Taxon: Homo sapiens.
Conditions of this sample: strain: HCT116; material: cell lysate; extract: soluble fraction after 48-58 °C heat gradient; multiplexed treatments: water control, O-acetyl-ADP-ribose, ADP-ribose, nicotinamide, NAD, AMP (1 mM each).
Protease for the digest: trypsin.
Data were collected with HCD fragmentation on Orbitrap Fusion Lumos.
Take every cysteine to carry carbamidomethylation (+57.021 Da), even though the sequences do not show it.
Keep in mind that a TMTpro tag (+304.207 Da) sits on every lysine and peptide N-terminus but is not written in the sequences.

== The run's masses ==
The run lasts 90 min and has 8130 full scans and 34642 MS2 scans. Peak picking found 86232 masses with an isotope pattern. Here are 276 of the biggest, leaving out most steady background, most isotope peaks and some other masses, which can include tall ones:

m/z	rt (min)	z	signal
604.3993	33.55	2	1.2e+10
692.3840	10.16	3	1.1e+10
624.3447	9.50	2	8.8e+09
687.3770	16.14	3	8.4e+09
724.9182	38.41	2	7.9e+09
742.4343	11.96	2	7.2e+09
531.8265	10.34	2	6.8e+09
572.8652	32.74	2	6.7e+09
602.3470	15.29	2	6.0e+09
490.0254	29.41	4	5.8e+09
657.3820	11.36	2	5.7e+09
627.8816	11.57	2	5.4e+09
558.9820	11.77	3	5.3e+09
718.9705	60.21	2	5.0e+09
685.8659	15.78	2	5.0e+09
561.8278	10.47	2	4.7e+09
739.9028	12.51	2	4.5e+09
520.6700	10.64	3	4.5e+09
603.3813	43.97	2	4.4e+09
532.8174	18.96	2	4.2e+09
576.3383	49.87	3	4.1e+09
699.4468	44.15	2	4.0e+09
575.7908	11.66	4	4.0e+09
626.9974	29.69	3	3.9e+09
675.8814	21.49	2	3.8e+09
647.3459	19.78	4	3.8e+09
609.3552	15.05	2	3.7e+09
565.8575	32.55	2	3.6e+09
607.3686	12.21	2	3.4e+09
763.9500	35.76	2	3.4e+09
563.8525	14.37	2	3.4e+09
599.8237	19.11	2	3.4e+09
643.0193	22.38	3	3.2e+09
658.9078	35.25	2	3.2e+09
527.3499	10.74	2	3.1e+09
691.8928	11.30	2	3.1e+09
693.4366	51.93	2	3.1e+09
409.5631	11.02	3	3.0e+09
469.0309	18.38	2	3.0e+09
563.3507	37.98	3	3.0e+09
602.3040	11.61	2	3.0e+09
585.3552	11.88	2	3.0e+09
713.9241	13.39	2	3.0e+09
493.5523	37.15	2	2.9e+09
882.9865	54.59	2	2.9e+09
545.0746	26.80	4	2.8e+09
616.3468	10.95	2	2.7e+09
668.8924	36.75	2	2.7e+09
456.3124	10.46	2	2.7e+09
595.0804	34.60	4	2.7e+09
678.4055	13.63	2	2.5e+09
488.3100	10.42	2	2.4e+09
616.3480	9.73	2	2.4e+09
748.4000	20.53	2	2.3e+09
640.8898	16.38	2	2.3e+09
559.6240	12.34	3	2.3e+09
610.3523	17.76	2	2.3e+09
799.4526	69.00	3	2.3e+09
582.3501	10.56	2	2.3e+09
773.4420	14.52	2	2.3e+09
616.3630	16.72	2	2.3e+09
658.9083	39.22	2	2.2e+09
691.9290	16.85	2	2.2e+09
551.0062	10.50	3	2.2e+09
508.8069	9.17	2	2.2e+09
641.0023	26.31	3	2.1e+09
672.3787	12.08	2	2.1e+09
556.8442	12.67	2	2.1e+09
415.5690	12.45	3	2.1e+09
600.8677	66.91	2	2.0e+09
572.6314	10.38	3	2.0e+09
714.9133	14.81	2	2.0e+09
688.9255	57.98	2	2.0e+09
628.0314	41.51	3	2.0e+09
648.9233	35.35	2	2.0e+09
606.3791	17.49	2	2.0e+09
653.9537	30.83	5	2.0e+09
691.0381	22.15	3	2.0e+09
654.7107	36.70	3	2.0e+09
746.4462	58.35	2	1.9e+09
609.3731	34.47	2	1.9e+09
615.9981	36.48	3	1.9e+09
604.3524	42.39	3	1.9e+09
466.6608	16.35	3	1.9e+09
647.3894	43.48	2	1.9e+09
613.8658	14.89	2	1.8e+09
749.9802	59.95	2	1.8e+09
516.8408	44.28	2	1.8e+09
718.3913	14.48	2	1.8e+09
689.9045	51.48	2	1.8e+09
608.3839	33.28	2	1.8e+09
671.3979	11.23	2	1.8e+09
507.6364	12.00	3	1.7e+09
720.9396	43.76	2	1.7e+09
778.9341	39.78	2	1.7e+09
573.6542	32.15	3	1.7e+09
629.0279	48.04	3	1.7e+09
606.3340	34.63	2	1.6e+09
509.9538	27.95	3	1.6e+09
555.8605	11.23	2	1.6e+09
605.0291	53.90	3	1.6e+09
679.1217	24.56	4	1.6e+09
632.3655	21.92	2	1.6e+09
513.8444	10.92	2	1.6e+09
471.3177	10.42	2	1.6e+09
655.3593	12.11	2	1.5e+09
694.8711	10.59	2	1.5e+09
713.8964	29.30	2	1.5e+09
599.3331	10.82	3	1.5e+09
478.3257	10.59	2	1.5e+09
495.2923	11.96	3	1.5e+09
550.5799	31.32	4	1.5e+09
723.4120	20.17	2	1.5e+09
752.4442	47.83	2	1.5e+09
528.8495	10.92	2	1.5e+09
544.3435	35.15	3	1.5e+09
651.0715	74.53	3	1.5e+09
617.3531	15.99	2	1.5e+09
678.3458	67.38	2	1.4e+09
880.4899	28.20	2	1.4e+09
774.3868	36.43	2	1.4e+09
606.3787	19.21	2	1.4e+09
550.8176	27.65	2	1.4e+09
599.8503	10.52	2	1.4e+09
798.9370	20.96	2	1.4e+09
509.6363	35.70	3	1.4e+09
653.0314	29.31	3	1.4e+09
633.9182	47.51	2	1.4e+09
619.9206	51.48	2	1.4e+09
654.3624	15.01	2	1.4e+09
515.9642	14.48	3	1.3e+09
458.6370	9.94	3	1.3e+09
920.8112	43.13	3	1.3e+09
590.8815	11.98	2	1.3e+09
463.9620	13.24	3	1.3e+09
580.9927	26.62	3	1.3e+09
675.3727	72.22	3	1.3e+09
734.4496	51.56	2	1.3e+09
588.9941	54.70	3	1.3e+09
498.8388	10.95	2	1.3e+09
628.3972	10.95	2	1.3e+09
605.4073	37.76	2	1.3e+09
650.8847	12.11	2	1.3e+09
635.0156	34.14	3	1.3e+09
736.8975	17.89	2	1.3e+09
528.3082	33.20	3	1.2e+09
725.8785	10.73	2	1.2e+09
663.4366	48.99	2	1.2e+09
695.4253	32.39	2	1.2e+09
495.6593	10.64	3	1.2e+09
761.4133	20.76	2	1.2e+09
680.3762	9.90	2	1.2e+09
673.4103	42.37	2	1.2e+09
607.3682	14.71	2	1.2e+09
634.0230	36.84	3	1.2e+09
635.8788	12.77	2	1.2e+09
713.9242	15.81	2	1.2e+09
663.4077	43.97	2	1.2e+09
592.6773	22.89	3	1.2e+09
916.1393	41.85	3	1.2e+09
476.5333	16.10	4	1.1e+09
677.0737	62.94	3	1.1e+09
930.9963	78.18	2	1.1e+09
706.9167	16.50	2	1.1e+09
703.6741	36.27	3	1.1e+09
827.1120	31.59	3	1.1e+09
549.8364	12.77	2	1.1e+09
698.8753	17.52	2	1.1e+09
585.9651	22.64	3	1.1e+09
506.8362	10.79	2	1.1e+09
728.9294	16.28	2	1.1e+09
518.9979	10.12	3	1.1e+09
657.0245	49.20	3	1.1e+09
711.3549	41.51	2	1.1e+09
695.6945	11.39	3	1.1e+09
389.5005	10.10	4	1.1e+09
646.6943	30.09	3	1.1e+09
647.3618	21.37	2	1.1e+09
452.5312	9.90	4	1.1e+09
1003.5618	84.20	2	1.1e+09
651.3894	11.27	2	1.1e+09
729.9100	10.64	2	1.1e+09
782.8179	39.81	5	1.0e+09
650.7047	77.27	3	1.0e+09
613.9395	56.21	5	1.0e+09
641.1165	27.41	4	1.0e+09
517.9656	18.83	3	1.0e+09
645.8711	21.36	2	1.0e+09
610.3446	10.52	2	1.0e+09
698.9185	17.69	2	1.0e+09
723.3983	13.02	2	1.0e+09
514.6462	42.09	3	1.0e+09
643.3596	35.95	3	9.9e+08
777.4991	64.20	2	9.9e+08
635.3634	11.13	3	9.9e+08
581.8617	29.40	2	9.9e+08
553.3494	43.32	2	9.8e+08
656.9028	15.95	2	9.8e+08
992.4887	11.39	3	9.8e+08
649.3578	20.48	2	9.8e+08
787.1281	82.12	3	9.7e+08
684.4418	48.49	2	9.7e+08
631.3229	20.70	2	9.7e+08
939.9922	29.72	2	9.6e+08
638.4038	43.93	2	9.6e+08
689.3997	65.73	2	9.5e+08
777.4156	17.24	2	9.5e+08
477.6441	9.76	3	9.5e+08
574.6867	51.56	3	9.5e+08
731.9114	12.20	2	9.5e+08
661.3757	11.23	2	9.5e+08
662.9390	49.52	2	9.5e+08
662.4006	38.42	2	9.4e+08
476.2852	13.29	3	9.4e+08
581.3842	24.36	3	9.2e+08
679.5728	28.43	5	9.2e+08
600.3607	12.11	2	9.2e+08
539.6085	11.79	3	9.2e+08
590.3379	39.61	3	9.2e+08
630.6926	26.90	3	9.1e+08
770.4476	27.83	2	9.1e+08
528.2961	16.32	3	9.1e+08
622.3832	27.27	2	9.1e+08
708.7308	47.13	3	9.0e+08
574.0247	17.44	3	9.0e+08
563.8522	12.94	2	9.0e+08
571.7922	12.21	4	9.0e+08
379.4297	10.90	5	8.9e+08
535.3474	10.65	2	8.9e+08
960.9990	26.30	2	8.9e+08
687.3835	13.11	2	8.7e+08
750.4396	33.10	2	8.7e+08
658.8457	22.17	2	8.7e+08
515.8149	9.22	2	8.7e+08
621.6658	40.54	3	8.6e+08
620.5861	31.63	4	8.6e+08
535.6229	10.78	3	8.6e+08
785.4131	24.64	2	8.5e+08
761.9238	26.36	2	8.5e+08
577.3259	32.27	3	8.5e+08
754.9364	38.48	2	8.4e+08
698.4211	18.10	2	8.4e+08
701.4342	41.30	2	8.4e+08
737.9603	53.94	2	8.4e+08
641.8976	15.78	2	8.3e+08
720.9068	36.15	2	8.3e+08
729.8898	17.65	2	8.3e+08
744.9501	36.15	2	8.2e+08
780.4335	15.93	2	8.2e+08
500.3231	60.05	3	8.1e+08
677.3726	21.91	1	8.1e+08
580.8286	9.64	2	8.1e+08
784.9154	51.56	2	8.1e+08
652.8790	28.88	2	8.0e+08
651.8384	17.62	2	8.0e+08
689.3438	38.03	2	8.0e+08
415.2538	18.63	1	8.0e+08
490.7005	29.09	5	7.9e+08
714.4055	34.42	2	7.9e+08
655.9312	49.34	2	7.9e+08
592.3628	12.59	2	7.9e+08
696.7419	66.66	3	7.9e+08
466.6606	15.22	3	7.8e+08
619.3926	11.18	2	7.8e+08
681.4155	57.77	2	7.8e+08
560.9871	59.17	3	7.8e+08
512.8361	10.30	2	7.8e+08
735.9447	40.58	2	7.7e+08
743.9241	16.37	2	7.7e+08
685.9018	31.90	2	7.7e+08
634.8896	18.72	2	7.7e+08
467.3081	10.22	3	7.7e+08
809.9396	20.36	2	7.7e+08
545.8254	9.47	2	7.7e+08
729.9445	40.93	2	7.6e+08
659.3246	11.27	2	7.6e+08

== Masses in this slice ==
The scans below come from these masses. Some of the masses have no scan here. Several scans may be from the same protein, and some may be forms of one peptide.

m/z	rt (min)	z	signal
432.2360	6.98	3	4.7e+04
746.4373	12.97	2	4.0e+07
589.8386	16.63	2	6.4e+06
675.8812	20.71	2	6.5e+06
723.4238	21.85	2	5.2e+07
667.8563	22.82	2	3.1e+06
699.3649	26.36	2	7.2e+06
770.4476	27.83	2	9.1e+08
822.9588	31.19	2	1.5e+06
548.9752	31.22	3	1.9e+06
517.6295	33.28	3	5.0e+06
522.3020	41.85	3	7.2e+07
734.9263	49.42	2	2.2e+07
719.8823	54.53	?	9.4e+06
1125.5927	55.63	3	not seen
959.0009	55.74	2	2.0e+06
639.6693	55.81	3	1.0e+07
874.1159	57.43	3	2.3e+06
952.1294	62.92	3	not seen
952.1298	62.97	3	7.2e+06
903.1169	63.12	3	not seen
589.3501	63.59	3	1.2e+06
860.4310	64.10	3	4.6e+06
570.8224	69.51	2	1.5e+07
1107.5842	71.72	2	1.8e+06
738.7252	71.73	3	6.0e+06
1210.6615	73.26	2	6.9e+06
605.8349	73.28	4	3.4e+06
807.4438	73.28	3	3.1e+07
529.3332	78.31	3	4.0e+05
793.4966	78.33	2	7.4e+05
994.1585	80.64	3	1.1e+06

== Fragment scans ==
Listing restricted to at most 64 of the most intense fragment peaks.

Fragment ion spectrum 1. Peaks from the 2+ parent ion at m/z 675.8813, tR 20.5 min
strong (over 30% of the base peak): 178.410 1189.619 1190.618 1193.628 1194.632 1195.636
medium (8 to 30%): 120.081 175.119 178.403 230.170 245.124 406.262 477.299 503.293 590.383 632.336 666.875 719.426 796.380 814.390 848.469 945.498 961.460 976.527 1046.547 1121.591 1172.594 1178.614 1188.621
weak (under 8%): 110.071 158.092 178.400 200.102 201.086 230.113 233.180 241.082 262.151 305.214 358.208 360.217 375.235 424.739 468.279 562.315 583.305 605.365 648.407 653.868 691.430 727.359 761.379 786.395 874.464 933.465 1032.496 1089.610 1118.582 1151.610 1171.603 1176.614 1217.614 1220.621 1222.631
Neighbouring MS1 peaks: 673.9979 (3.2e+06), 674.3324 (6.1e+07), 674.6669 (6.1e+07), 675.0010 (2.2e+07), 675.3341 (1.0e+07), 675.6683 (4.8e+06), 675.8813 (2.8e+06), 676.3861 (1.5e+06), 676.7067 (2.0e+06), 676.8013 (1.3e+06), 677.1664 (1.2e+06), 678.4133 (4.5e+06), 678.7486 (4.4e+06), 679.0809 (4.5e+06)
Peak identities: {"175.119": "y(1) +R", "262.151": "y(2) +S", "375.235": "y(3) +L", "503.293": "y(4) +Q", "632.336": "y(5) +E", "761.379": "y(6) +E", "874.464": "y(7) +L", "945.498": "y(8) +A", "406.262": "b(1) +T", "477.299": "b(2) +A", "590.383": "b(3) +L", "719.426": "b(4) +E", "848.469": "b(5) +E", "976.527": "b(6) +Q", "1089.610": "b(7) +L", "158.092": "y(1)-NH3", "245.124": "y(2)-NH3", "358.208": "y(3)-NH3", "691.430": "a(4)", "666.875": "prec-H2O²⁺", "305.214": "whole tag"}
Rank 1: TALEEQLSR
Est. probability: 0.99

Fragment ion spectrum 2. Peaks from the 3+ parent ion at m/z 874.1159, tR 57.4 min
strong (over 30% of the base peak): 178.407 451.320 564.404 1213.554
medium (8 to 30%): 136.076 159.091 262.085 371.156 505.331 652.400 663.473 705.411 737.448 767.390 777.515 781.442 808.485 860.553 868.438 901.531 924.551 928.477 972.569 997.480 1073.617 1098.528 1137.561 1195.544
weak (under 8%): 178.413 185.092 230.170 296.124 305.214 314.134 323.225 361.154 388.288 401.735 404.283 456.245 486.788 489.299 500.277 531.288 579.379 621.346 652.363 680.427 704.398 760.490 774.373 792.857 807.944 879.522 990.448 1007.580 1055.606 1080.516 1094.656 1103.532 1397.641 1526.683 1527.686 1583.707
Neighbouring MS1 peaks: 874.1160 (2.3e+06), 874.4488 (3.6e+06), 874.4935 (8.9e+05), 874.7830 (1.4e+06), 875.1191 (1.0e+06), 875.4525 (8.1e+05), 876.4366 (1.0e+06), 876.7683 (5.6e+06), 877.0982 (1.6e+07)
Peak identities: {"451.320": "y(1) +K", "564.404": "y(2) +L", "663.473": "y(3) +V", "777.515": "y(4) +N", "924.551": "y(5) +M[+15.9949]", "1094.656": "y(7) +GL", "704.398": "y(10)²⁺ +PSE", "489.299": "b(2) +PS", "652.363": "b(3) +Y", "767.390": "b(4) +D", "868.438": "b(5) +T", "997.480": "b(6) +E", "1098.528": "b(7) +T", "1213.554": "b(8) +D", "1397.641": "b(10) +PS", "1526.683": "b(11) +E", "1583.707": "b(12) +G", "760.490": "y(4)-NH3", "860.553": "y(5)-CH4SO", "1080.516": "b(7)-H2O", "1195.544": "b(8)-H2O", "185.092": "int PS", "262.085": "int M[+15.9949]N", "296.124": "int TDP-H2O", "314.134": "int TDP", "361.154": "int M[+15.9949]NV", "371.156": "int PSEG", "136.076": "imm Y", "305.214": "whole tag", "1527.686": "b(11) 13C"}
Rank 1: PSYDTETDPSEGLM[+15.9949]NVLK
Est. probability: 0.99

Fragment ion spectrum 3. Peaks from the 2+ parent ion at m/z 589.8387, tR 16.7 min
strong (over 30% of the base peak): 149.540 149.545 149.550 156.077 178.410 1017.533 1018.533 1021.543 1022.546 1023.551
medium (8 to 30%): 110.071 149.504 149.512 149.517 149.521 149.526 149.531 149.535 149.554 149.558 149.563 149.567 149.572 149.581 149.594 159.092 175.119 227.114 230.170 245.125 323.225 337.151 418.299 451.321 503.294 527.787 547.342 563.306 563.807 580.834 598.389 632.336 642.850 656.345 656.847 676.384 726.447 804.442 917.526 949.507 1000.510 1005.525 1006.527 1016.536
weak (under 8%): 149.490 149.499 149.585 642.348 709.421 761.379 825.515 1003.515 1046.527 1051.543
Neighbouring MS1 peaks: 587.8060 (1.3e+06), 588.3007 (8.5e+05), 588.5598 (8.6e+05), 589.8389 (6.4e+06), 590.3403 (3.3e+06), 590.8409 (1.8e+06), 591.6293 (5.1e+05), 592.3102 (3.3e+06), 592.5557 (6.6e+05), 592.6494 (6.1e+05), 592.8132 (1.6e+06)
Relative to scan 1, this peptide measures about 172.09 Da lighter. The peaks in common include scan 1's y(1), y(4), y(5) and y(6). Moved by the same mass: that scan's b(3) to 418.299 (b(1) here), b(4) to 547.342 (b(2) here), b(5) to 676.384 (b(3) here), b(6) to 804.442 (b(4) here), b(7) to 917.526 (b(5) here).
Peak identities: {"175.119": "y(1) +R", "503.294": "y(4) +QLS", "632.336": "y(5) +E", "761.379": "y(6) +E", "418.299": "b(1) +L", "547.342": "b(2) +E", "676.384": "b(3) +E", "804.442": "b(4) +Q", "917.526": "b(5) +L", "245.125": "y(2)-NH3", "580.834": "prec-H2O²⁺"}
Rank 1: LEEQLSR
Est. probability: 0.90

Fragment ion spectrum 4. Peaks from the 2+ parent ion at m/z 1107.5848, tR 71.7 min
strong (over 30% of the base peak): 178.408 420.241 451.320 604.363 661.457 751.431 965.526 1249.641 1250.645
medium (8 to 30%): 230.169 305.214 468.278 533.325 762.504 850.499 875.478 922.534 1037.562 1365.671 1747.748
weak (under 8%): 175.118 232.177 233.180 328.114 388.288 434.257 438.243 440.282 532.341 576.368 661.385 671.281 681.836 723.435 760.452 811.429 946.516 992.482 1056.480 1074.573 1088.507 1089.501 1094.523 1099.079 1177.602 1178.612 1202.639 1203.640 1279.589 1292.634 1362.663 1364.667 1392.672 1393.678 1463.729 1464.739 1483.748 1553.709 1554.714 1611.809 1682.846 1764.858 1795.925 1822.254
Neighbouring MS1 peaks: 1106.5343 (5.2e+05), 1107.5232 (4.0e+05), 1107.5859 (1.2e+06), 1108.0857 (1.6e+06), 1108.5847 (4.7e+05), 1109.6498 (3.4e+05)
Peak identities: {"451.320": "y(1) +K", "661.457": "y(3) +PL", "762.504": "y(4) +T", "922.534": "y(5) +C", "1037.562": "y(6) +D", "1249.641": "y(8) +PD", "1364.667": "y(9) +D", "1463.729": "y(10) +V", "420.241": "b(1) +D", "533.325": "b(2) +L", "604.363": "b(3) +A", "751.431": "b(4) +F", "850.499": "b(5) +V", "965.526": "b(6) +D", "1177.602": "b(8) +PD", "1292.634": "b(9) +D", "1553.709": "b(11) +CT", "576.368": "a(3)", "723.435": "a(4)", "1099.079": "prec-NH3²⁺", "328.114": "int DPD", "305.214": "whole tag", "1178.612": "b(8) 13C", "1250.645": "y(8) 13C", "1365.671": "y(9) 13C", "1464.739": "y(10) 13C"}
Rank 1: DLAFVDPDDCTPLK
Est. probability: 0.99

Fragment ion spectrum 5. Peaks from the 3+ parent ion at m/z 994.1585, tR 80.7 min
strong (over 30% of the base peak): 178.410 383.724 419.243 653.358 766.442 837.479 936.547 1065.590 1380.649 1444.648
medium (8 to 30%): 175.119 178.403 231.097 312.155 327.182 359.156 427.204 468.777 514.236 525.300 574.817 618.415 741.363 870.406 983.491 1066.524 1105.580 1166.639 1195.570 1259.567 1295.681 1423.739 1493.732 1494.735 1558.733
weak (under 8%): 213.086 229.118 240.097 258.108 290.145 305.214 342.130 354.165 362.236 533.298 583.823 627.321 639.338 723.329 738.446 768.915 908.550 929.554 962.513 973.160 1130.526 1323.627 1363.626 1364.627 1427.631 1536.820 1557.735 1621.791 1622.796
Peak identities: {"175.119": "y(1) +R", "290.145": "y(2) +D", "427.204": "y(3) +H", "514.236": "y(4) +S", "627.321": "y(5) +L", "741.363": "y(6) +N", "870.406": "y(7) +E", "983.491": "y(8) +L", "1130.526": "y(9) +M[+15.9949]", "1259.567": "y(10) +E", "1444.648": "y(12) +GQ", "1557.735": "y(13) +I", "362.236": "b(1) +G", "525.300": "b(2) +Y", "653.358": "b(3) +Q", "766.442": "b(4) +I", "837.479": "b(5) +A", "936.547": "b(6) +V", "1065.590": "b(7) +E", "1166.639": "b(8) +T", "1295.681": "b(9) +E", "1423.739": "b(10) +Q", "1536.820": "b(11) +I", "1066.524": "y(9)-CH4SO", "1195.570": "y(10)-CH4SO", "1323.627": "y(11)-CH4SO", "1380.649": "y(12)-CH4SO", "1427.631": "y(12)-NH3", "1493.732": "y(13)-CH4SO", "1621.791": "y(14)-CH4SO", "738.446": "a(4)", "908.550": "a(6)", "213.086": "int ET-H2O", "229.118": "int VE", "231.097": "int ET", "240.097": "int EQ-H2O", "258.108": "int EQ", "359.156": "int TEQ", "305.214": "whole tag", "1494.735": "y(13)-CH4SO 13C", "1558.733": "y(13) 13C", "1622.796": "y(14)-CH4SO 13C"}
Rank 1: GYQIAVETEQIGQEM[+15.9949]LENLSHDR
Est. probability: 0.99

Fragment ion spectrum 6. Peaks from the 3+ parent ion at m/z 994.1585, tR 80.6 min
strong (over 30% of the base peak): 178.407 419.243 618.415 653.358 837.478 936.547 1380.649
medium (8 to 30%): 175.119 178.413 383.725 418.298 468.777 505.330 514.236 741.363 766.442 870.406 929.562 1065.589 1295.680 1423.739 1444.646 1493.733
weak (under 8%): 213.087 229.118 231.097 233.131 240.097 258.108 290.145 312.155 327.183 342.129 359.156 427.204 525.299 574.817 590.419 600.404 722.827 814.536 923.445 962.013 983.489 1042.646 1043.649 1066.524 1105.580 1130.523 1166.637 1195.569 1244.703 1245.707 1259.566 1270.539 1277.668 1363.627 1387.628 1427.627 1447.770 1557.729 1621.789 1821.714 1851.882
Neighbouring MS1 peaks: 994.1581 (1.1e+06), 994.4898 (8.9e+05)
Same precursor as scan 5 and at about the same time. Shared peaks include scan 5's y(4), y(6), y(7), y(8), y(9), y(10), y(12) and y(13).
Peak identities: {"175.119": "y(1) +R", "290.145": "y(2) +D", "427.204": "y(3) +H", "514.236": "y(4) +S", "741.363": "y(6) +NL", "870.406": "y(7) +E", "983.489": "y(8) +L", "1130.523": "y(9) +M[+15.9949]", "1259.566": "y(10) +E", "1387.628": "y(11) +Q", "1444.646": "y(12) +G", "722.827": "y(12)²⁺", "1557.729": "y(13) +I", "525.299": "b(2) +GY", "653.358": "b(3) +Q", "766.442": "b(4) +I", "837.478": "b(5) +A", "936.547": "b(6) +V", "1065.589": "b(7) +E", "1166.637": "b(8) +T", "1295.680": "b(9) +E", "1423.739": "b(10) +Q", "1066.524": "y(9)-CH4SO", "1195.569": "y(10)-CH4SO", "1380.649": "y(12)-CH4SO", "1427.627": "y(12)-NH3", "1493.733": "y(13)-CH4SO", "1621.789": "y(14)-CH4SO", "1851.882": "y(16)-CH4SO", "1277.668": "b(9)-H2O", "213.087": "int ET-H2O", "229.118": "int VE", "231.097": "int ET", "240.097": "int EQ-H2O", "258.108": "int EQ", "359.156": "int TEQ"}
Rank 1: GYQIAVETEQIGQEM[+15.9949]LENLSHDR
Est. probability: 0.99

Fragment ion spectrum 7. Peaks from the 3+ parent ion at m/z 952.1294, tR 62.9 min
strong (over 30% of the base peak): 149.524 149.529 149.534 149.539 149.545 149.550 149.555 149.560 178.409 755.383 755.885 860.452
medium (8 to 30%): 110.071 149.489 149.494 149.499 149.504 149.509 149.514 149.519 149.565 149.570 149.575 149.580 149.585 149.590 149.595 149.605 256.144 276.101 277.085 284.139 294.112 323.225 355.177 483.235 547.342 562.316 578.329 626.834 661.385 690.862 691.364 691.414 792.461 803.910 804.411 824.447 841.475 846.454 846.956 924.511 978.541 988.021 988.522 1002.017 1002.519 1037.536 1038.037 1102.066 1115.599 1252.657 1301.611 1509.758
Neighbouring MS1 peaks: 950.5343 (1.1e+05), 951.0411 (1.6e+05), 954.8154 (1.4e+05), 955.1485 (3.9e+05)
Peak identities: {"294.112": "y(2) +QM[+15.9949]", "578.329": "b(2) +CI", "691.414": "b(3) +L", "792.461": "b(4) +T", "978.541": "b(5) +W", "1115.599": "b(6) +H", "1252.657": "b(7) +H", "626.834": "b(7)²⁺", "690.862": "b(8)²⁺ +Q", "1509.758": "b(9) +E", "755.383": "b(9)²⁺", "803.910": "b(10)²⁺ +P", "860.452": "b(11)²⁺ +L", "1002.017": "b(13)²⁺ +PW", "1037.536": "b(14)²⁺ +A", "276.101": "y(2)-H2O", "277.085": "y(2)-NH3", "355.177": "int PWA", "483.235": "int PWAQ", "110.071": "imm H", "691.364": "b(8)²⁺ 13C", "755.885": "b(9)²⁺ 13C", "804.411": "b(10)²⁺ 13C", "1002.519": "b(13)²⁺ 13C", "1038.037": "b(14)²⁺ 13C"}
Rank 1: CILTWHHQEPLPWAQSTGNQM[+15.9949]
Est. probability: 0.99

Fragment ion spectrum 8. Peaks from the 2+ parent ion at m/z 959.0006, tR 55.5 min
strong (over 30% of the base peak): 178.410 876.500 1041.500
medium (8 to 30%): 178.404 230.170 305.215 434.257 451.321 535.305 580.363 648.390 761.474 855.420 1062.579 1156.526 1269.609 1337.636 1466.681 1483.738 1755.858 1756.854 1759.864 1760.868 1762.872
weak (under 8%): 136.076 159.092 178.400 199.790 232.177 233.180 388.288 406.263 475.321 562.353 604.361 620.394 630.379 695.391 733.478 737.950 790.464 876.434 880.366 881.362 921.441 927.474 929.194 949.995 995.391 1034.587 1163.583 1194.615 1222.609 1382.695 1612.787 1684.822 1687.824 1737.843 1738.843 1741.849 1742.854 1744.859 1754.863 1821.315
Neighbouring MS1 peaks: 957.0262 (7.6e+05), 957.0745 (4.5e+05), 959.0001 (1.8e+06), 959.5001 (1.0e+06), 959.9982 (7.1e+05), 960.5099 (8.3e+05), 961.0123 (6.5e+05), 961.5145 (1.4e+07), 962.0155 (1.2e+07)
Peak identities: {"451.321": "y(1) +K", "580.363": "y(2) +E", "695.391": "y(3) +D", "855.420": "y(4) +C", "1041.500": "y(5) +W", "1156.526": "y(6) +D", "1269.609": "y(7) +I", "1382.695": "y(8) +L", "1483.738": "y(9) +T", "434.257": "b(1) +E", "535.305": "b(2) +T", "648.390": "b(3) +L", "761.474": "b(4) +I", "876.500": "b(5) +D", "1062.579": "b(6) +W", "1222.609": "b(7) +C", "1337.636": "b(8) +D", "1466.681": "b(9) +E", "562.353": "y(2)-H2O", "630.379": "b(3)-H2O", "406.263": "a(1)", "620.394": "a(3)", "733.478": "a(4)", "1034.587": "a(6)", "1194.615": "a(7)", "949.995": "prec-H2O²⁺", "159.092": "imm W", "305.215": "whole tag"}
Rank 1: ETLIDWCDEK
Est. probability: 0.99

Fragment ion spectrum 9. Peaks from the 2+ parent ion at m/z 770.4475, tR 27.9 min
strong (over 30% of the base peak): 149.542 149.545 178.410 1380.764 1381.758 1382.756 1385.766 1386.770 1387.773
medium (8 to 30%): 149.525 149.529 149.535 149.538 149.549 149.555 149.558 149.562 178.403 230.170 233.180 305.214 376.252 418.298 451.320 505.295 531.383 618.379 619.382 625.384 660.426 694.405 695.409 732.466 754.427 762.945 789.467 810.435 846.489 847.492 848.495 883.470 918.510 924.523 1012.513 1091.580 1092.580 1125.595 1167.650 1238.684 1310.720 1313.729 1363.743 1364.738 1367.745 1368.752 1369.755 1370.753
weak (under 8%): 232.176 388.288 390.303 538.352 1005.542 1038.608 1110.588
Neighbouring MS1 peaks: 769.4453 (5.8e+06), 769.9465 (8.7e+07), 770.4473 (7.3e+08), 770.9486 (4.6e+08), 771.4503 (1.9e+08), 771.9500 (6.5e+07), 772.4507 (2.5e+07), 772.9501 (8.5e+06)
Peak identities: {"451.320": "y(1) +K", "694.405": "y(3) +NE", "376.252": "b(1) +A", "505.295": "b(2) +E", "618.379": "b(3) +L", "846.489": "b(5) +LD", "305.214": "whole tag"}
Rank 1: AELLDNEK
Est. probability: 0.30

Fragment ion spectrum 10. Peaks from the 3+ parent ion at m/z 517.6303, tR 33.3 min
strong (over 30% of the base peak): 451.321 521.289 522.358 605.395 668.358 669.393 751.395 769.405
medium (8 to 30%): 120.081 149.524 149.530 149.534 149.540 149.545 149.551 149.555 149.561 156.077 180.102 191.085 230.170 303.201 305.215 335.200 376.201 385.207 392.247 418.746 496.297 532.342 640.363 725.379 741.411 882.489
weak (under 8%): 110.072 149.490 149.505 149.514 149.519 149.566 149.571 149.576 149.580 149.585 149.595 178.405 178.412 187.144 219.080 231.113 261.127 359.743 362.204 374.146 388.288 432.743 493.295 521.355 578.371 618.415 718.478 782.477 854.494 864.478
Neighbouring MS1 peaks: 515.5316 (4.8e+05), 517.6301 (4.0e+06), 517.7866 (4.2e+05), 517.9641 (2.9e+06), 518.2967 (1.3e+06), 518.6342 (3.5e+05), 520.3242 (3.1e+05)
Peak identities: {"451.321": "y(1) +K", "522.358": "y(2) +A", "669.393": "y(3) +M[+15.9949]", "335.200": "y(3)²⁺", "782.477": "y(4) +L", "392.247": "b(1) +S", "521.289": "b(2) +E", "668.358": "b(3) +F", "769.405": "b(4) +T", "882.489": "b(5) +L", "605.395": "y(3)-CH4SO", "303.201": "y(3)-CH4SO²⁺", "718.478": "y(4)-CH4SO", "751.395": "b(4)-H2O", "864.478": "b(5)-H2O", "493.295": "a(2)", "640.363": "a(3)", "741.411": "a(4)", "854.494": "a(5)", "496.297": "prec-CH4SO³⁺", "191.085": "int M[+15.9949]A-CO", "219.080": "int M[+15.9949]A", "261.127": "int LM[+15.9949]", "120.081": "imm F", "305.215": "whole tag"}
Rank 1: SEFTLM[+15.9949]AK
Est. probability: 0.99

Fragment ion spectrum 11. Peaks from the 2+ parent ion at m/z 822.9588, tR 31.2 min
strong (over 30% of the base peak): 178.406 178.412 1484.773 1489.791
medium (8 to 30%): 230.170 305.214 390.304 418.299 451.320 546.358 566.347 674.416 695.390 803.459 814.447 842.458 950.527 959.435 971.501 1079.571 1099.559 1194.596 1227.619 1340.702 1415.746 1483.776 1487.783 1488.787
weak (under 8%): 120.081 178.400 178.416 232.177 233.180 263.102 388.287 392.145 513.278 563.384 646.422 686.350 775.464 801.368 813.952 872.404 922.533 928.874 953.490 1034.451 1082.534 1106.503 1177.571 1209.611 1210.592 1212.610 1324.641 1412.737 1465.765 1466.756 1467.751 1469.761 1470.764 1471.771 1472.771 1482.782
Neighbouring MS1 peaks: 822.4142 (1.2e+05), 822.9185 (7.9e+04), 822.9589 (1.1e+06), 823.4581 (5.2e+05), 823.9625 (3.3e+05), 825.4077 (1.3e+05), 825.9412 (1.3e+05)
Peak identities: {"451.320": "y(1) +K", "566.347": "y(2) +D", "695.390": "y(3) +E", "842.458": "y(4) +F", "971.501": "y(5) +E", "1099.559": "y(6) +Q", "1227.619": "y(7) +Q", "418.299": "b(1) +L", "546.358": "b(2) +Q", "674.416": "b(3) +Q", "803.459": "b(4) +E", "950.527": "b(5) +F", "1079.571": "b(6) +E", "1194.596": "b(7) +D", "953.490": "y(5)-H2O", "1082.534": "y(6)-NH3", "1209.611": "y(7)-H2O", "1210.592": "y(7)-NH3", "1177.571": "b(7)-NH3", "390.304": "a(1)", "646.422": "a(3)", "775.464": "a(4)", "922.533": "a(5)", "813.952": "prec-H2O²⁺", "814.447": "prec-NH3²⁺", "392.145": "int FED", "120.081": "imm F", "305.214": "whole tag"}
Rank 1: LQQEFEDK
Est. probability: 0.99

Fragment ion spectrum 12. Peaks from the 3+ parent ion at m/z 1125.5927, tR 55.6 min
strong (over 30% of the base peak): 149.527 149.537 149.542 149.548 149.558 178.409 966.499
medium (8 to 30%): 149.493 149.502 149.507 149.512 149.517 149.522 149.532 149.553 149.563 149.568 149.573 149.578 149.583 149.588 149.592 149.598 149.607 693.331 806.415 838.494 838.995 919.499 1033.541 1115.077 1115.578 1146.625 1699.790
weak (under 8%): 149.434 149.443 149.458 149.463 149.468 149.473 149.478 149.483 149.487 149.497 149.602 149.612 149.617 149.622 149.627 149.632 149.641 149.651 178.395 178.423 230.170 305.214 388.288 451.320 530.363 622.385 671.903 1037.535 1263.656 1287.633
Peak identities: {"451.320": "y(1) +K", "622.385": "y(3) +GN", "966.499": "y(6) +PSC", "1037.535": "y(7) +A", "1287.633": "y(9) +YS", "1699.790": "y(13)", "1115.077": "y(15)²⁺ +PK", "693.331": "b(4)", "806.415": "b(5) +L", "919.499": "b(6) +L", "1033.541": "b(7) +N", "1146.625": "b(8) +I", "838.494": "b(10)²⁺ +PK", "305.214": "whole tag", "838.995": "b(10)²⁺ 13C", "1115.578": "y(15)²⁺ 13C"}
Rank 1: GGNCLLNIPKPDEAYSAPSCGNK
Est. probability: 0.99

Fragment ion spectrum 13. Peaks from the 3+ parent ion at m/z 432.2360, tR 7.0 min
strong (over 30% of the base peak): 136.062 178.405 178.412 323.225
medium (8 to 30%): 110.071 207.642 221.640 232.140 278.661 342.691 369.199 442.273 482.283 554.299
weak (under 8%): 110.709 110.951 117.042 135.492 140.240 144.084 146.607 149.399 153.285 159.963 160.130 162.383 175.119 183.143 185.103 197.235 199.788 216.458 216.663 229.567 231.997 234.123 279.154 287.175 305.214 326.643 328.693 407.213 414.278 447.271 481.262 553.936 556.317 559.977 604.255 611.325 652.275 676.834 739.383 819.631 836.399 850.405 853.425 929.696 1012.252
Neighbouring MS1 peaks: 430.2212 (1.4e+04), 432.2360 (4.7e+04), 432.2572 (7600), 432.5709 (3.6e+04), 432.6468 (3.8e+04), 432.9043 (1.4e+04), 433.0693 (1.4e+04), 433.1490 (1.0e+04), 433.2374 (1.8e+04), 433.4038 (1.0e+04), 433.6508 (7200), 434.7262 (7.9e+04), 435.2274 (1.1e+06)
Peak identities: {"175.119": "y(1) +R", "232.140": "y(2) +G", "369.199": "y(3) +H", "185.103": "y(3)²⁺", "482.283": "y(4) +L", "611.325": "y(5) +E", "739.383": "y(6) +Q", "853.425": "y(7) +N", "442.273": "b(1) +H", "221.640": "b(1)²⁺", "556.317": "b(2) +N", "278.661": "b(2)²⁺", "342.691": "b(3)²⁺ +Q", "407.213": "b(4)²⁺ +E", "836.399": "y(7)-NH3", "414.278": "a(1)", "110.071": "imm H", "305.214": "whole tag"}
Rank 1: HNQELHGR
Est. probability: 0.99

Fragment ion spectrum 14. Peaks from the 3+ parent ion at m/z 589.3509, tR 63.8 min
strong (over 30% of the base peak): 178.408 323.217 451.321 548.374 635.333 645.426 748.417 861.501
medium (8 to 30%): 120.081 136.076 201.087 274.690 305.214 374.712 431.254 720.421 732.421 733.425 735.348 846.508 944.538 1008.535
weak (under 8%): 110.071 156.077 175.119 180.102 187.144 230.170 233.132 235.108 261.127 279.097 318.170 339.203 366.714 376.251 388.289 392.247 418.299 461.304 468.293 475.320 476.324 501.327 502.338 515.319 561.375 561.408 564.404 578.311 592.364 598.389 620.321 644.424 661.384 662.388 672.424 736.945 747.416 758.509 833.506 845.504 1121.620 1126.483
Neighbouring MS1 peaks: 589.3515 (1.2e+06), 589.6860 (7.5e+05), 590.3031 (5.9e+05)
Peak identities: {"451.321": "y(1) +K", "548.374": "y(2) +P", "274.690": "y(2)²⁺", "645.426": "y(3) +P", "323.217": "y(3)²⁺", "758.509": "y(4) +L", "392.247": "b(1) +S", "578.311": "b(3) +AN[+0.9840]", "635.333": "b(4) +G", "748.417": "b(5) +L", "861.501": "b(6) +L", "1008.535": "b(7) +M[+15.9949]", "1121.620": "b(8) +L", "944.538": "b(7)-CH4SO", "720.421": "a(5)", "833.506": "a(6)", "233.132": "int LM[+15.9949]-CO", "261.127": "int LM[+15.9949]", "305.214": "whole tag"}
Rank 1: SAN[+0.9840]GLLM[+15.9949]LPPK
Est. probability: 0.98

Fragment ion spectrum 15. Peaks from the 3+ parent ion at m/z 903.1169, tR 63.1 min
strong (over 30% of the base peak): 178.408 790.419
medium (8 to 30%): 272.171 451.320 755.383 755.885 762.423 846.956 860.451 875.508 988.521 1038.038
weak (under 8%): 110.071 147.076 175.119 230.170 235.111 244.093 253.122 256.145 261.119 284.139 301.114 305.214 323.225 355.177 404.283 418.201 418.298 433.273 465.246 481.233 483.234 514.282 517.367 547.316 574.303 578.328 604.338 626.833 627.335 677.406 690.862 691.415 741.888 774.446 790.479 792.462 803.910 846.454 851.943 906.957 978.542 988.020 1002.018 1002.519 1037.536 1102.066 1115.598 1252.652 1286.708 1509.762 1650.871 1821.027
Against scan 7, the neutral mass is about 147.04 Da lighter. Recurring here: that scan's b(7)²⁺, b(8)²⁺, b(9), b(9)²⁺, b(10)²⁺, b(11)²⁺, b(13)²⁺ and b(14)²⁺. Shifted by that mass: scan 7's y(2) to 147.076 (y(1) here).
Peak identities: {"147.076": "y(1) +Q", "261.119": "y(2) +N", "465.246": "b(1) +C", "578.328": "b(2) +I", "691.415": "b(3) +L", "792.462": "b(4) +T", "978.542": "b(5) +W", "1115.598": "b(6) +H", "1252.652": "b(7) +H", "626.833": "b(7)²⁺", "690.862": "b(8)²⁺ +Q", "1509.762": "b(9) +E", "755.383": "b(9)²⁺", "803.910": "b(10)²⁺ +P", "860.451": "b(11)²⁺ +L", "1002.018": "b(13)²⁺ +PW", "1037.536": "b(14)²⁺ +A", "244.093": "y(2)-NH3", "301.114": "y(3)-NH3", "774.446": "b(4)-H2O", "851.943": "b(11)-NH3²⁺", "355.177": "int PWA", "483.234": "int PWAQ", "110.071": "imm H", "305.214": "whole tag", "627.335": "b(7)²⁺ 13C", "755.885": "b(9)²⁺ 13C", "1002.519": "b(13)²⁺ 13C"}
Rank 1: CILTWHHQEPLPWAQSTGNQ
Est. probability: 0.99

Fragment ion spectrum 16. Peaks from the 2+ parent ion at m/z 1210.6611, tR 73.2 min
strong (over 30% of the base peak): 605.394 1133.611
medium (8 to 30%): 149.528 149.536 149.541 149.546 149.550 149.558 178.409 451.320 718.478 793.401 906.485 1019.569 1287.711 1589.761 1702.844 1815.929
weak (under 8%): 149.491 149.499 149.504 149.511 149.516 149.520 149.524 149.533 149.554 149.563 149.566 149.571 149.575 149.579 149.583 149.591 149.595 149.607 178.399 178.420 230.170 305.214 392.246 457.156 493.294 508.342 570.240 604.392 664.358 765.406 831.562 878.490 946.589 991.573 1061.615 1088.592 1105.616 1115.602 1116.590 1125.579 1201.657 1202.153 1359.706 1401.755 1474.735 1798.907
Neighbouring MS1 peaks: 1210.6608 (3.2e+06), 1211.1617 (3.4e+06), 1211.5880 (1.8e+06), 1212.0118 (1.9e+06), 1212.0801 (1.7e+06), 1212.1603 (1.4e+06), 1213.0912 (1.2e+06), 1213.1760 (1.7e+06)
Peak identities: {"451.320": "y(1) +K", "508.342": "y(2) +G", "605.394": "y(3) +P", "718.478": "y(4) +L", "831.562": "y(5) +L", "946.589": "y(6) +D", "1061.615": "y(7) +D", "1287.711": "y(9) +PE", "1401.755": "y(10) +N", "392.246": "b(1) +S", "493.294": "b(2) +T", "664.358": "b(4) +GN", "793.401": "b(5) +E", "906.485": "b(6) +L", "1019.569": "b(7) +L", "1133.611": "b(8) +N", "1359.706": "b(10) +PE", "1474.735": "b(11) +D", "1589.761": "b(12) +D", "1702.844": "b(13) +L", "1815.929": "b(14) +L", "1115.602": "b(8)-H2O", "1116.590": "b(8)-NH3", "1798.907": "b(14)-NH3", "765.406": "a(5)", "878.490": "a(6)", "991.573": "a(7)", "1105.616": "a(8)", "1201.657": "prec-H2O²⁺", "1202.153": "prec-NH3²⁺", "457.156": "int PEDD", "570.240": "int PEDDL", "305.214": "whole tag"}
Rank 1: STGNELLNPEDDLLPGK
Est. probability: 0.99

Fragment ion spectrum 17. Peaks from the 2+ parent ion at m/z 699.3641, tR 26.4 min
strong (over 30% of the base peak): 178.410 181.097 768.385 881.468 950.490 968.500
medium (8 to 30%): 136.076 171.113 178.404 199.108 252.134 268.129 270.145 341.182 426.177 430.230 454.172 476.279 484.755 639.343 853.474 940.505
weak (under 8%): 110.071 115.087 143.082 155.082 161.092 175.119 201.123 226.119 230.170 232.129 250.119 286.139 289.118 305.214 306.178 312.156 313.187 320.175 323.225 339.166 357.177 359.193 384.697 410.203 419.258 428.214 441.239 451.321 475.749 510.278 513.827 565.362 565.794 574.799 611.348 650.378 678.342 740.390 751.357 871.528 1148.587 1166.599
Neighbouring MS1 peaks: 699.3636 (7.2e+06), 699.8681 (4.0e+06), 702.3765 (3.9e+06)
Peak identities: {"161.092": "y(2) +AA", "232.129": "y(3) +A", "430.230": "y(5) +PT", "419.258": "b(1) +N", "476.279": "b(2) +G", "639.343": "b(3) +Y", "768.385": "b(4) +E", "881.468": "b(5) +L", "968.500": "b(6) +S", "1166.599": "b(8) +PT", "143.082": "y(2)-H2O", "751.357": "b(4)-NH3", "950.490": "b(6)-H2O", "1148.587": "b(8)-H2O", "611.348": "a(3)", "740.390": "a(4)", "853.474": "a(5)", "940.505": "a(6)", "171.113": "int PT-CO", "181.097": "int PT-H2O", "199.108": "int PT", "201.123": "int LS", "252.134": "int PTA-H2O", "268.129": "int SPT-H2O", "270.145": "int PTA", "286.139": "int SPT", "341.182": "int PTAA", "357.177": "int SPTA", "136.076": "imm Y", "305.214": "whole tag"}
Rank 1: NGYELSPTAAA
Est. probability: 0.99

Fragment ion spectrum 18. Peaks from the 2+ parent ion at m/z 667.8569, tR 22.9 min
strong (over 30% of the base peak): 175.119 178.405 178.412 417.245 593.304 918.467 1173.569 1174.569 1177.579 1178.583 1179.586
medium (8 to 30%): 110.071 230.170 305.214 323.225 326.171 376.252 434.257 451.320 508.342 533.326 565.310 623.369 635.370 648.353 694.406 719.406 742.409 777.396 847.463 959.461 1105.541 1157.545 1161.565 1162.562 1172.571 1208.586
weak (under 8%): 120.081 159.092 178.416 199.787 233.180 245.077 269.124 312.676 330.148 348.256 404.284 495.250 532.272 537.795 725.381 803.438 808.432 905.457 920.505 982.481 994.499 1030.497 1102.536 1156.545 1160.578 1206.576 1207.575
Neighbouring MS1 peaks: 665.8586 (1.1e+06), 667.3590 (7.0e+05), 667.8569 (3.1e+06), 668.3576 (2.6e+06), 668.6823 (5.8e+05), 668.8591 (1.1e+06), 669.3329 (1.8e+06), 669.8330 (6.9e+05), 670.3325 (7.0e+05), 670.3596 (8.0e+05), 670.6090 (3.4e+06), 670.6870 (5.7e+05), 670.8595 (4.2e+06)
Peak identities: {"175.119": "y(1) +R", "417.245": "y(3) +LE", "532.272": "y(4) +D", "742.409": "y(6) +PL", "959.461": "y(8) +GC", "376.252": "b(1) +A", "593.304": "b(3) +GC", "803.438": "b(5) +PL", "918.467": "b(6) +D", "725.381": "y(6)-NH3", "348.256": "a(1)", "565.310": "a(3)", "326.171": "int PLD", "305.214": "whole tag"}
Rank 1: AGCPLDLER
Est. probability: 0.99

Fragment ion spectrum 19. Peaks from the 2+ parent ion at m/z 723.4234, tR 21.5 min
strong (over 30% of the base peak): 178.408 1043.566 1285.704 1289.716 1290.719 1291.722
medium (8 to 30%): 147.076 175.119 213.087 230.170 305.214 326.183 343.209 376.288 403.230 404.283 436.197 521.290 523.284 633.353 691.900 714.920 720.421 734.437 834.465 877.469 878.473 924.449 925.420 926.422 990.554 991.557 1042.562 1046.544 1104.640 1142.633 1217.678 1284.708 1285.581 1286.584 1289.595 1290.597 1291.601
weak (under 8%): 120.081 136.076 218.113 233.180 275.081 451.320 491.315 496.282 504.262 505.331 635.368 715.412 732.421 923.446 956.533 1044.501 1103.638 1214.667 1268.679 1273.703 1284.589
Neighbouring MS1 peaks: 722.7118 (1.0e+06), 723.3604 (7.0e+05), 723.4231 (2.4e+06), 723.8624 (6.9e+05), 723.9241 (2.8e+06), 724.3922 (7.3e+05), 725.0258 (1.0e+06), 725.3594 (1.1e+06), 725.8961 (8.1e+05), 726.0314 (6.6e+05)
Peak identities: {"175.119": "y(1) +R", "343.209": "y(3) +PA", "1042.562": "y(10)", "404.283": "b(1) +V", "491.315": "b(2) +S", "877.469": "b(6)", "990.554": "b(7) +L", "1103.638": "b(8) +I", "326.183": "y(3)-NH3", "376.288": "a(1)", "305.214": "whole tag"}
Rank 1: VSSQGNLIPAR
Est. probability: 0.80

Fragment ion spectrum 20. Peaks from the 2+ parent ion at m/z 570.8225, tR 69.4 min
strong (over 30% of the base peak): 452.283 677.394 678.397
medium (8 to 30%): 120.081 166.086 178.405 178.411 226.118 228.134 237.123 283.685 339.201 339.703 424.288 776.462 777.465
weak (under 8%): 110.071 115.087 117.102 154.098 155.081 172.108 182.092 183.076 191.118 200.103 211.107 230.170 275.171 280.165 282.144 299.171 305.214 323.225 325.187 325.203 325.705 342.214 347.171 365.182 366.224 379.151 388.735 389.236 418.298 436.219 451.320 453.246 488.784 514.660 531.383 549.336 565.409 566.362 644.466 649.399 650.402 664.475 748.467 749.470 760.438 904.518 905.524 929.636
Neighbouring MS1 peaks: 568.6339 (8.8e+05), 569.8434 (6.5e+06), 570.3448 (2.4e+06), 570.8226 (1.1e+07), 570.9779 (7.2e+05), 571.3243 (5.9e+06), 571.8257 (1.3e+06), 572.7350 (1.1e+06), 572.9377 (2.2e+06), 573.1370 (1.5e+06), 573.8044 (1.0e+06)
Peak identities: {"166.086": "y(1) +F", "237.123": "y(2) +A", "365.182": "y(3) +Q", "452.283": "b(1) +F", "549.336": "b(2) +P", "677.394": "b(3) +Q", "776.462": "b(4) +V", "904.518": "b(5) +Q", "347.171": "y(3)-H2O", "424.288": "a(1)", "649.399": "a(3)", "748.467": "a(4)", "172.108": "int QA-CO", "200.103": "int QA", "226.118": "int PQ", "228.134": "int QV", "299.171": "int VQA", "325.187": "int PQV", "453.246": "int PQVQ", "120.081": "imm F", "305.214": "whole tag"}
Rank 1: FPQVQAF
Est. probability: 0.99

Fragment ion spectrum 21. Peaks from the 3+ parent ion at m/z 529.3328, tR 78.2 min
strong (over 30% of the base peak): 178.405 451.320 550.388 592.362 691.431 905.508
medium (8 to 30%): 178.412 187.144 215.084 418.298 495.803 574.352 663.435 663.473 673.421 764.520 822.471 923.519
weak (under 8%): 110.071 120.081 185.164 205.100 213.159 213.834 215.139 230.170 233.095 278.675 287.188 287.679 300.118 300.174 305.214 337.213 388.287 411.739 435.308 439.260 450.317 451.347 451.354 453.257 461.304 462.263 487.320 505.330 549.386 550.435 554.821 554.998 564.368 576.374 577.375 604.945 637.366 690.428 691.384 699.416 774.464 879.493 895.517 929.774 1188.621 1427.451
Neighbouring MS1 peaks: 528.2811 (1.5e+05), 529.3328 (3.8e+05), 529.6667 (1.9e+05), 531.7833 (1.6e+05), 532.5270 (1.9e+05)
Peak identities: {"451.320": "y(1) +K", "550.388": "y(2) +V", "663.473": "y(3) +I", "764.520": "y(4) +T", "418.298": "b(1) +L", "505.330": "b(2) +S", "592.362": "b(3) +S", "691.431": "b(4) +V", "822.471": "b(5) +M", "923.519": "b(6) +T", "487.320": "b(2)-H2O", "574.352": "b(3)-H2O", "673.421": "b(4)-H2O", "905.508": "b(6)-H2O", "564.368": "a(3)", "663.435": "a(4)", "185.164": "int IV-CO", "187.144": "int TI-CO", "205.100": "int MT-CO", "213.159": "int IV", "215.084": "int MT-H2O", "215.139": "int TI", "233.095": "int MT", "305.214": "whole tag"}
Rank 1: LSSVMTIVK
Est. probability: 0.99

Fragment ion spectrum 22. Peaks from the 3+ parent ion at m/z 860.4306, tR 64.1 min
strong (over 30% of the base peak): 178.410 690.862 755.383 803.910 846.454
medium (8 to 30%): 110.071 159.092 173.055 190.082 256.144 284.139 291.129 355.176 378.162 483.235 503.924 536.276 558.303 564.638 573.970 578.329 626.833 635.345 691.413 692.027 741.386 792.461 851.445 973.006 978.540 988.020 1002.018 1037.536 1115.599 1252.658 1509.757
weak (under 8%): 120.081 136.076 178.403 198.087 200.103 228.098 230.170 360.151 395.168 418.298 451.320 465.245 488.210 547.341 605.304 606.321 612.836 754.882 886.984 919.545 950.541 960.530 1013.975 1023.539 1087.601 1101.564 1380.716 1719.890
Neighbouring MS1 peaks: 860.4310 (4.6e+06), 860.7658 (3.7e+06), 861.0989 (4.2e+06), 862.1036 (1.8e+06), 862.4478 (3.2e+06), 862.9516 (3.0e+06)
Relative to scan 15, this peptide measures about 128.06 Da lighter. Shared peaks include that scan's b(7), b(7)²⁺, b(8)²⁺, b(9), b(9)²⁺, b(10)²⁺, b(13)²⁺ and b(14)²⁺.
Peak identities: {"190.082": "y(2) +GN", "291.129": "y(3) +T", "378.162": "y(4) +S", "465.245": "b(1) +C", "578.329": "b(2) +I", "691.413": "b(3) +L", "792.461": "b(4) +T", "978.540": "b(5) +W", "1115.599": "b(6) +H", "558.303": "b(6)²⁺", "1252.658": "b(7) +H", "626.833": "b(7)²⁺", "1380.716": "b(8) +Q", "690.862": "b(8)²⁺", "1509.757": "b(9) +E", "755.383": "b(9)²⁺", "803.910": "b(10)²⁺ +P", "1719.890": "b(11) +L", "1002.018": "b(13)²⁺ +PW", "1037.536": "b(14)²⁺ +A", "1101.564": "b(15)²⁺ +Q", "173.055": "y(2)-NH3", "360.151": "y(4)-H2O", "488.210": "y(5)-H2O", "960.530": "b(5)-H2O", "851.445": "b(11)-H2O²⁺", "950.541": "a(5)", "1087.601": "a(6)", "200.103": "int AQ", "256.144": "int PW-CO", "284.139": "int PW", "355.176": "int PWA", "395.168": "int HQE", "483.235": "int PWAQ", "110.071": "imm H", "159.092": "imm W"}
Rank 1: CILTWHHQEPLPWAQSTGN
Est. probability: 0.99

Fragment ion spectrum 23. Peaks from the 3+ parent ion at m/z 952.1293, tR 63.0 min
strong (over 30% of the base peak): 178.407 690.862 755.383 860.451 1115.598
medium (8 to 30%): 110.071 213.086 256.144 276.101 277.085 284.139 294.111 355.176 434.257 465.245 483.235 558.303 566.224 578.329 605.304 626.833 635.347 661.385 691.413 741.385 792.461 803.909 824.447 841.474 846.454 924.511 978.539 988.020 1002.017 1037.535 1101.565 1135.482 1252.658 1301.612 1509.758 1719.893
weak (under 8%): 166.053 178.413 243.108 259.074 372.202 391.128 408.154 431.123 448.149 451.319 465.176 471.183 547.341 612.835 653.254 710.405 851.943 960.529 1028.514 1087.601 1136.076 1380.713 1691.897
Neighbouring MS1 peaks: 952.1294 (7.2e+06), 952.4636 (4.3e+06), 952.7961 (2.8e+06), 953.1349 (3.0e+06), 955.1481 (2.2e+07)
Same precursor as scan 7 and at about the same time. Recurring here: scan 7's b(8)²⁺, b(9), b(9)²⁺, b(10)²⁺, b(11)²⁺, b(13)²⁺, b(14)²⁺ and y(2).
Peak identities: {"166.053": "y(1) +M[+15.9949]", "294.111": "y(2) +Q", "408.154": "y(3) +N", "465.176": "y(4) +G", "566.224": "y(5) +T", "653.254": "y(6) +S", "1135.482": "y(10)", "465.245": "b(1) +C", "578.329": "b(2) +I", "691.413": "b(3) +L", "792.461": "b(4) +T", "978.539": "b(5) +W", "1115.598": "b(6) +H", "558.303": "b(6)²⁺", "1252.658": "b(7) +H", "626.833": "b(7)²⁺", "1380.713": "b(8) +Q", "690.862": "b(8)²⁺", "1509.758": "b(9) +E", "755.383": "b(9)²⁺", "803.909": "b(10)²⁺ +P", "1719.893": "b(11) +L", "860.451": "b(11)²⁺", "1002.017": "b(13)²⁺ +PW", "1037.535": "b(14)²⁺ +A", "1101.565": "b(15)²⁺ +Q", "276.101": "y(2)-H2O", "277.085": "y(2)-NH3", "391.128": "y(3)-NH3", "448.149": "y(4)-NH3", "960.529": "b(5)-H2O", "851.943": "b(11)-NH3²⁺", "1136.076": "b(16)-H2O²⁺", "1087.601": "a(6)", "1691.897": "a(11)", "243.108": "int NQ", "256.144": "int PW-CO", "284.139": "int PW", "355.176": "int PWA", "483.235": "int PWAQ", "110.071": "imm H"}
Rank 1: CILTWHHQEPLPWAQSTGNQM[+15.9949]
Est. probability: 0.99

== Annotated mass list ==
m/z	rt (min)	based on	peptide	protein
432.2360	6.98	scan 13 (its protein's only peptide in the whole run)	HNQELHGR	TRIOBP (rests on one peptide)
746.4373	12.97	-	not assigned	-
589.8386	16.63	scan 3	LEEQLSR	MYO18A (or a close relative)
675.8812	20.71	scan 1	TALEEQLSR	MYO18A
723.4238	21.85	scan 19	VSSQGNLIPAR (uncertain)	ADAM9, if the peptide is right
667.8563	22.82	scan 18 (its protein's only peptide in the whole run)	AGCPLDLER	WRN (rests on one peptide)
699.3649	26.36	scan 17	NGYELSPTAAA	PSMB2
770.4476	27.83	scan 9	AELLDNEK (only a guess)	CACYBP, if the peptide is right
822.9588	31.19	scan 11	LQQEFEDK	MYO18A
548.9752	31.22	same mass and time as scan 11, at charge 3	LQQEFEDK	MYO18A
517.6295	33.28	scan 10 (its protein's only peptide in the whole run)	SEFTLM[+15.9949]AK	STX5 (rests on one peptide)
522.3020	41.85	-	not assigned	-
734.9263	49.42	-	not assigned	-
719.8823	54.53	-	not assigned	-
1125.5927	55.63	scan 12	GGNCLLNIPKPDEAYSAPSCGNK	ADAM9
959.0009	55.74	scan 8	ETLIDWCDEK	GPHN
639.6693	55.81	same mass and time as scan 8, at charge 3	ETLIDWCDEK	GPHN
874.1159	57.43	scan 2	PSYDTETDPSEGLM[+15.9949]NVLK	CACYBP
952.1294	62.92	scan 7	CILTWHHQEPLPWAQSTGNQM[+15.9949]	GPHN
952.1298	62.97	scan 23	CILTWHHQEPLPWAQSTGNQM[+15.9949]	GPHN
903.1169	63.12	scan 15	CILTWHHQEPLPWAQSTGNQ	GPHN
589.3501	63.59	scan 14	SAN[+0.9840]GLLM[+15.9949]LPPK	GPHN
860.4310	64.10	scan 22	CILTWHHQEPLPWAQSTGN	GPHN
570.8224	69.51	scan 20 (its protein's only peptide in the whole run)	FPQVQAF	SELENOF (rests on one peptide)
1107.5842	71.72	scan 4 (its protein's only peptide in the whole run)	DLAFVDPDDCTPLK	CNNM2 (or a close relative) (rests on one peptide)
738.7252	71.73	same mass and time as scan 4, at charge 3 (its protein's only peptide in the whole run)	DLAFVDPDDCTPLK	CNNM2 (or a close relative) (rests on one peptide)
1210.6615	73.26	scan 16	STGNELLNPEDDLLPGK	GPHN
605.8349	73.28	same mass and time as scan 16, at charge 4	STGNELLNPEDDLLPGK	GPHN
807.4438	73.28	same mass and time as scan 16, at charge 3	STGNELLNPEDDLLPGK	GPHN
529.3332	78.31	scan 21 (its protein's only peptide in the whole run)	LSSVMTIVK	MRM3 (rests on one peptide)
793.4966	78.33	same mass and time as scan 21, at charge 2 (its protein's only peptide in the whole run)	LSSVMTIVK	MRM3 (rests on one peptide)
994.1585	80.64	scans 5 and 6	GYQIAVETEQIGQEM[+15.9949]LENLSHDR	VTI1A

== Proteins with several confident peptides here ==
- Scans 1, 3 and 11: 3 peptides of Unconventional myosin-XVIIIa (MYO18A, Q92614). These scans cover residues 1389-1396 and 1728-1736 of its 2054 residues. 1 of the peptides could also come from a close relative.
- Scans 7, 8, 14, 15, 16, 22 and 23: 6 peptides of Gephyrin (GPHN, Q9NQX3). These scans cover residues 68-77, 505-521, 676-696 and 705-715 of its 736 residues.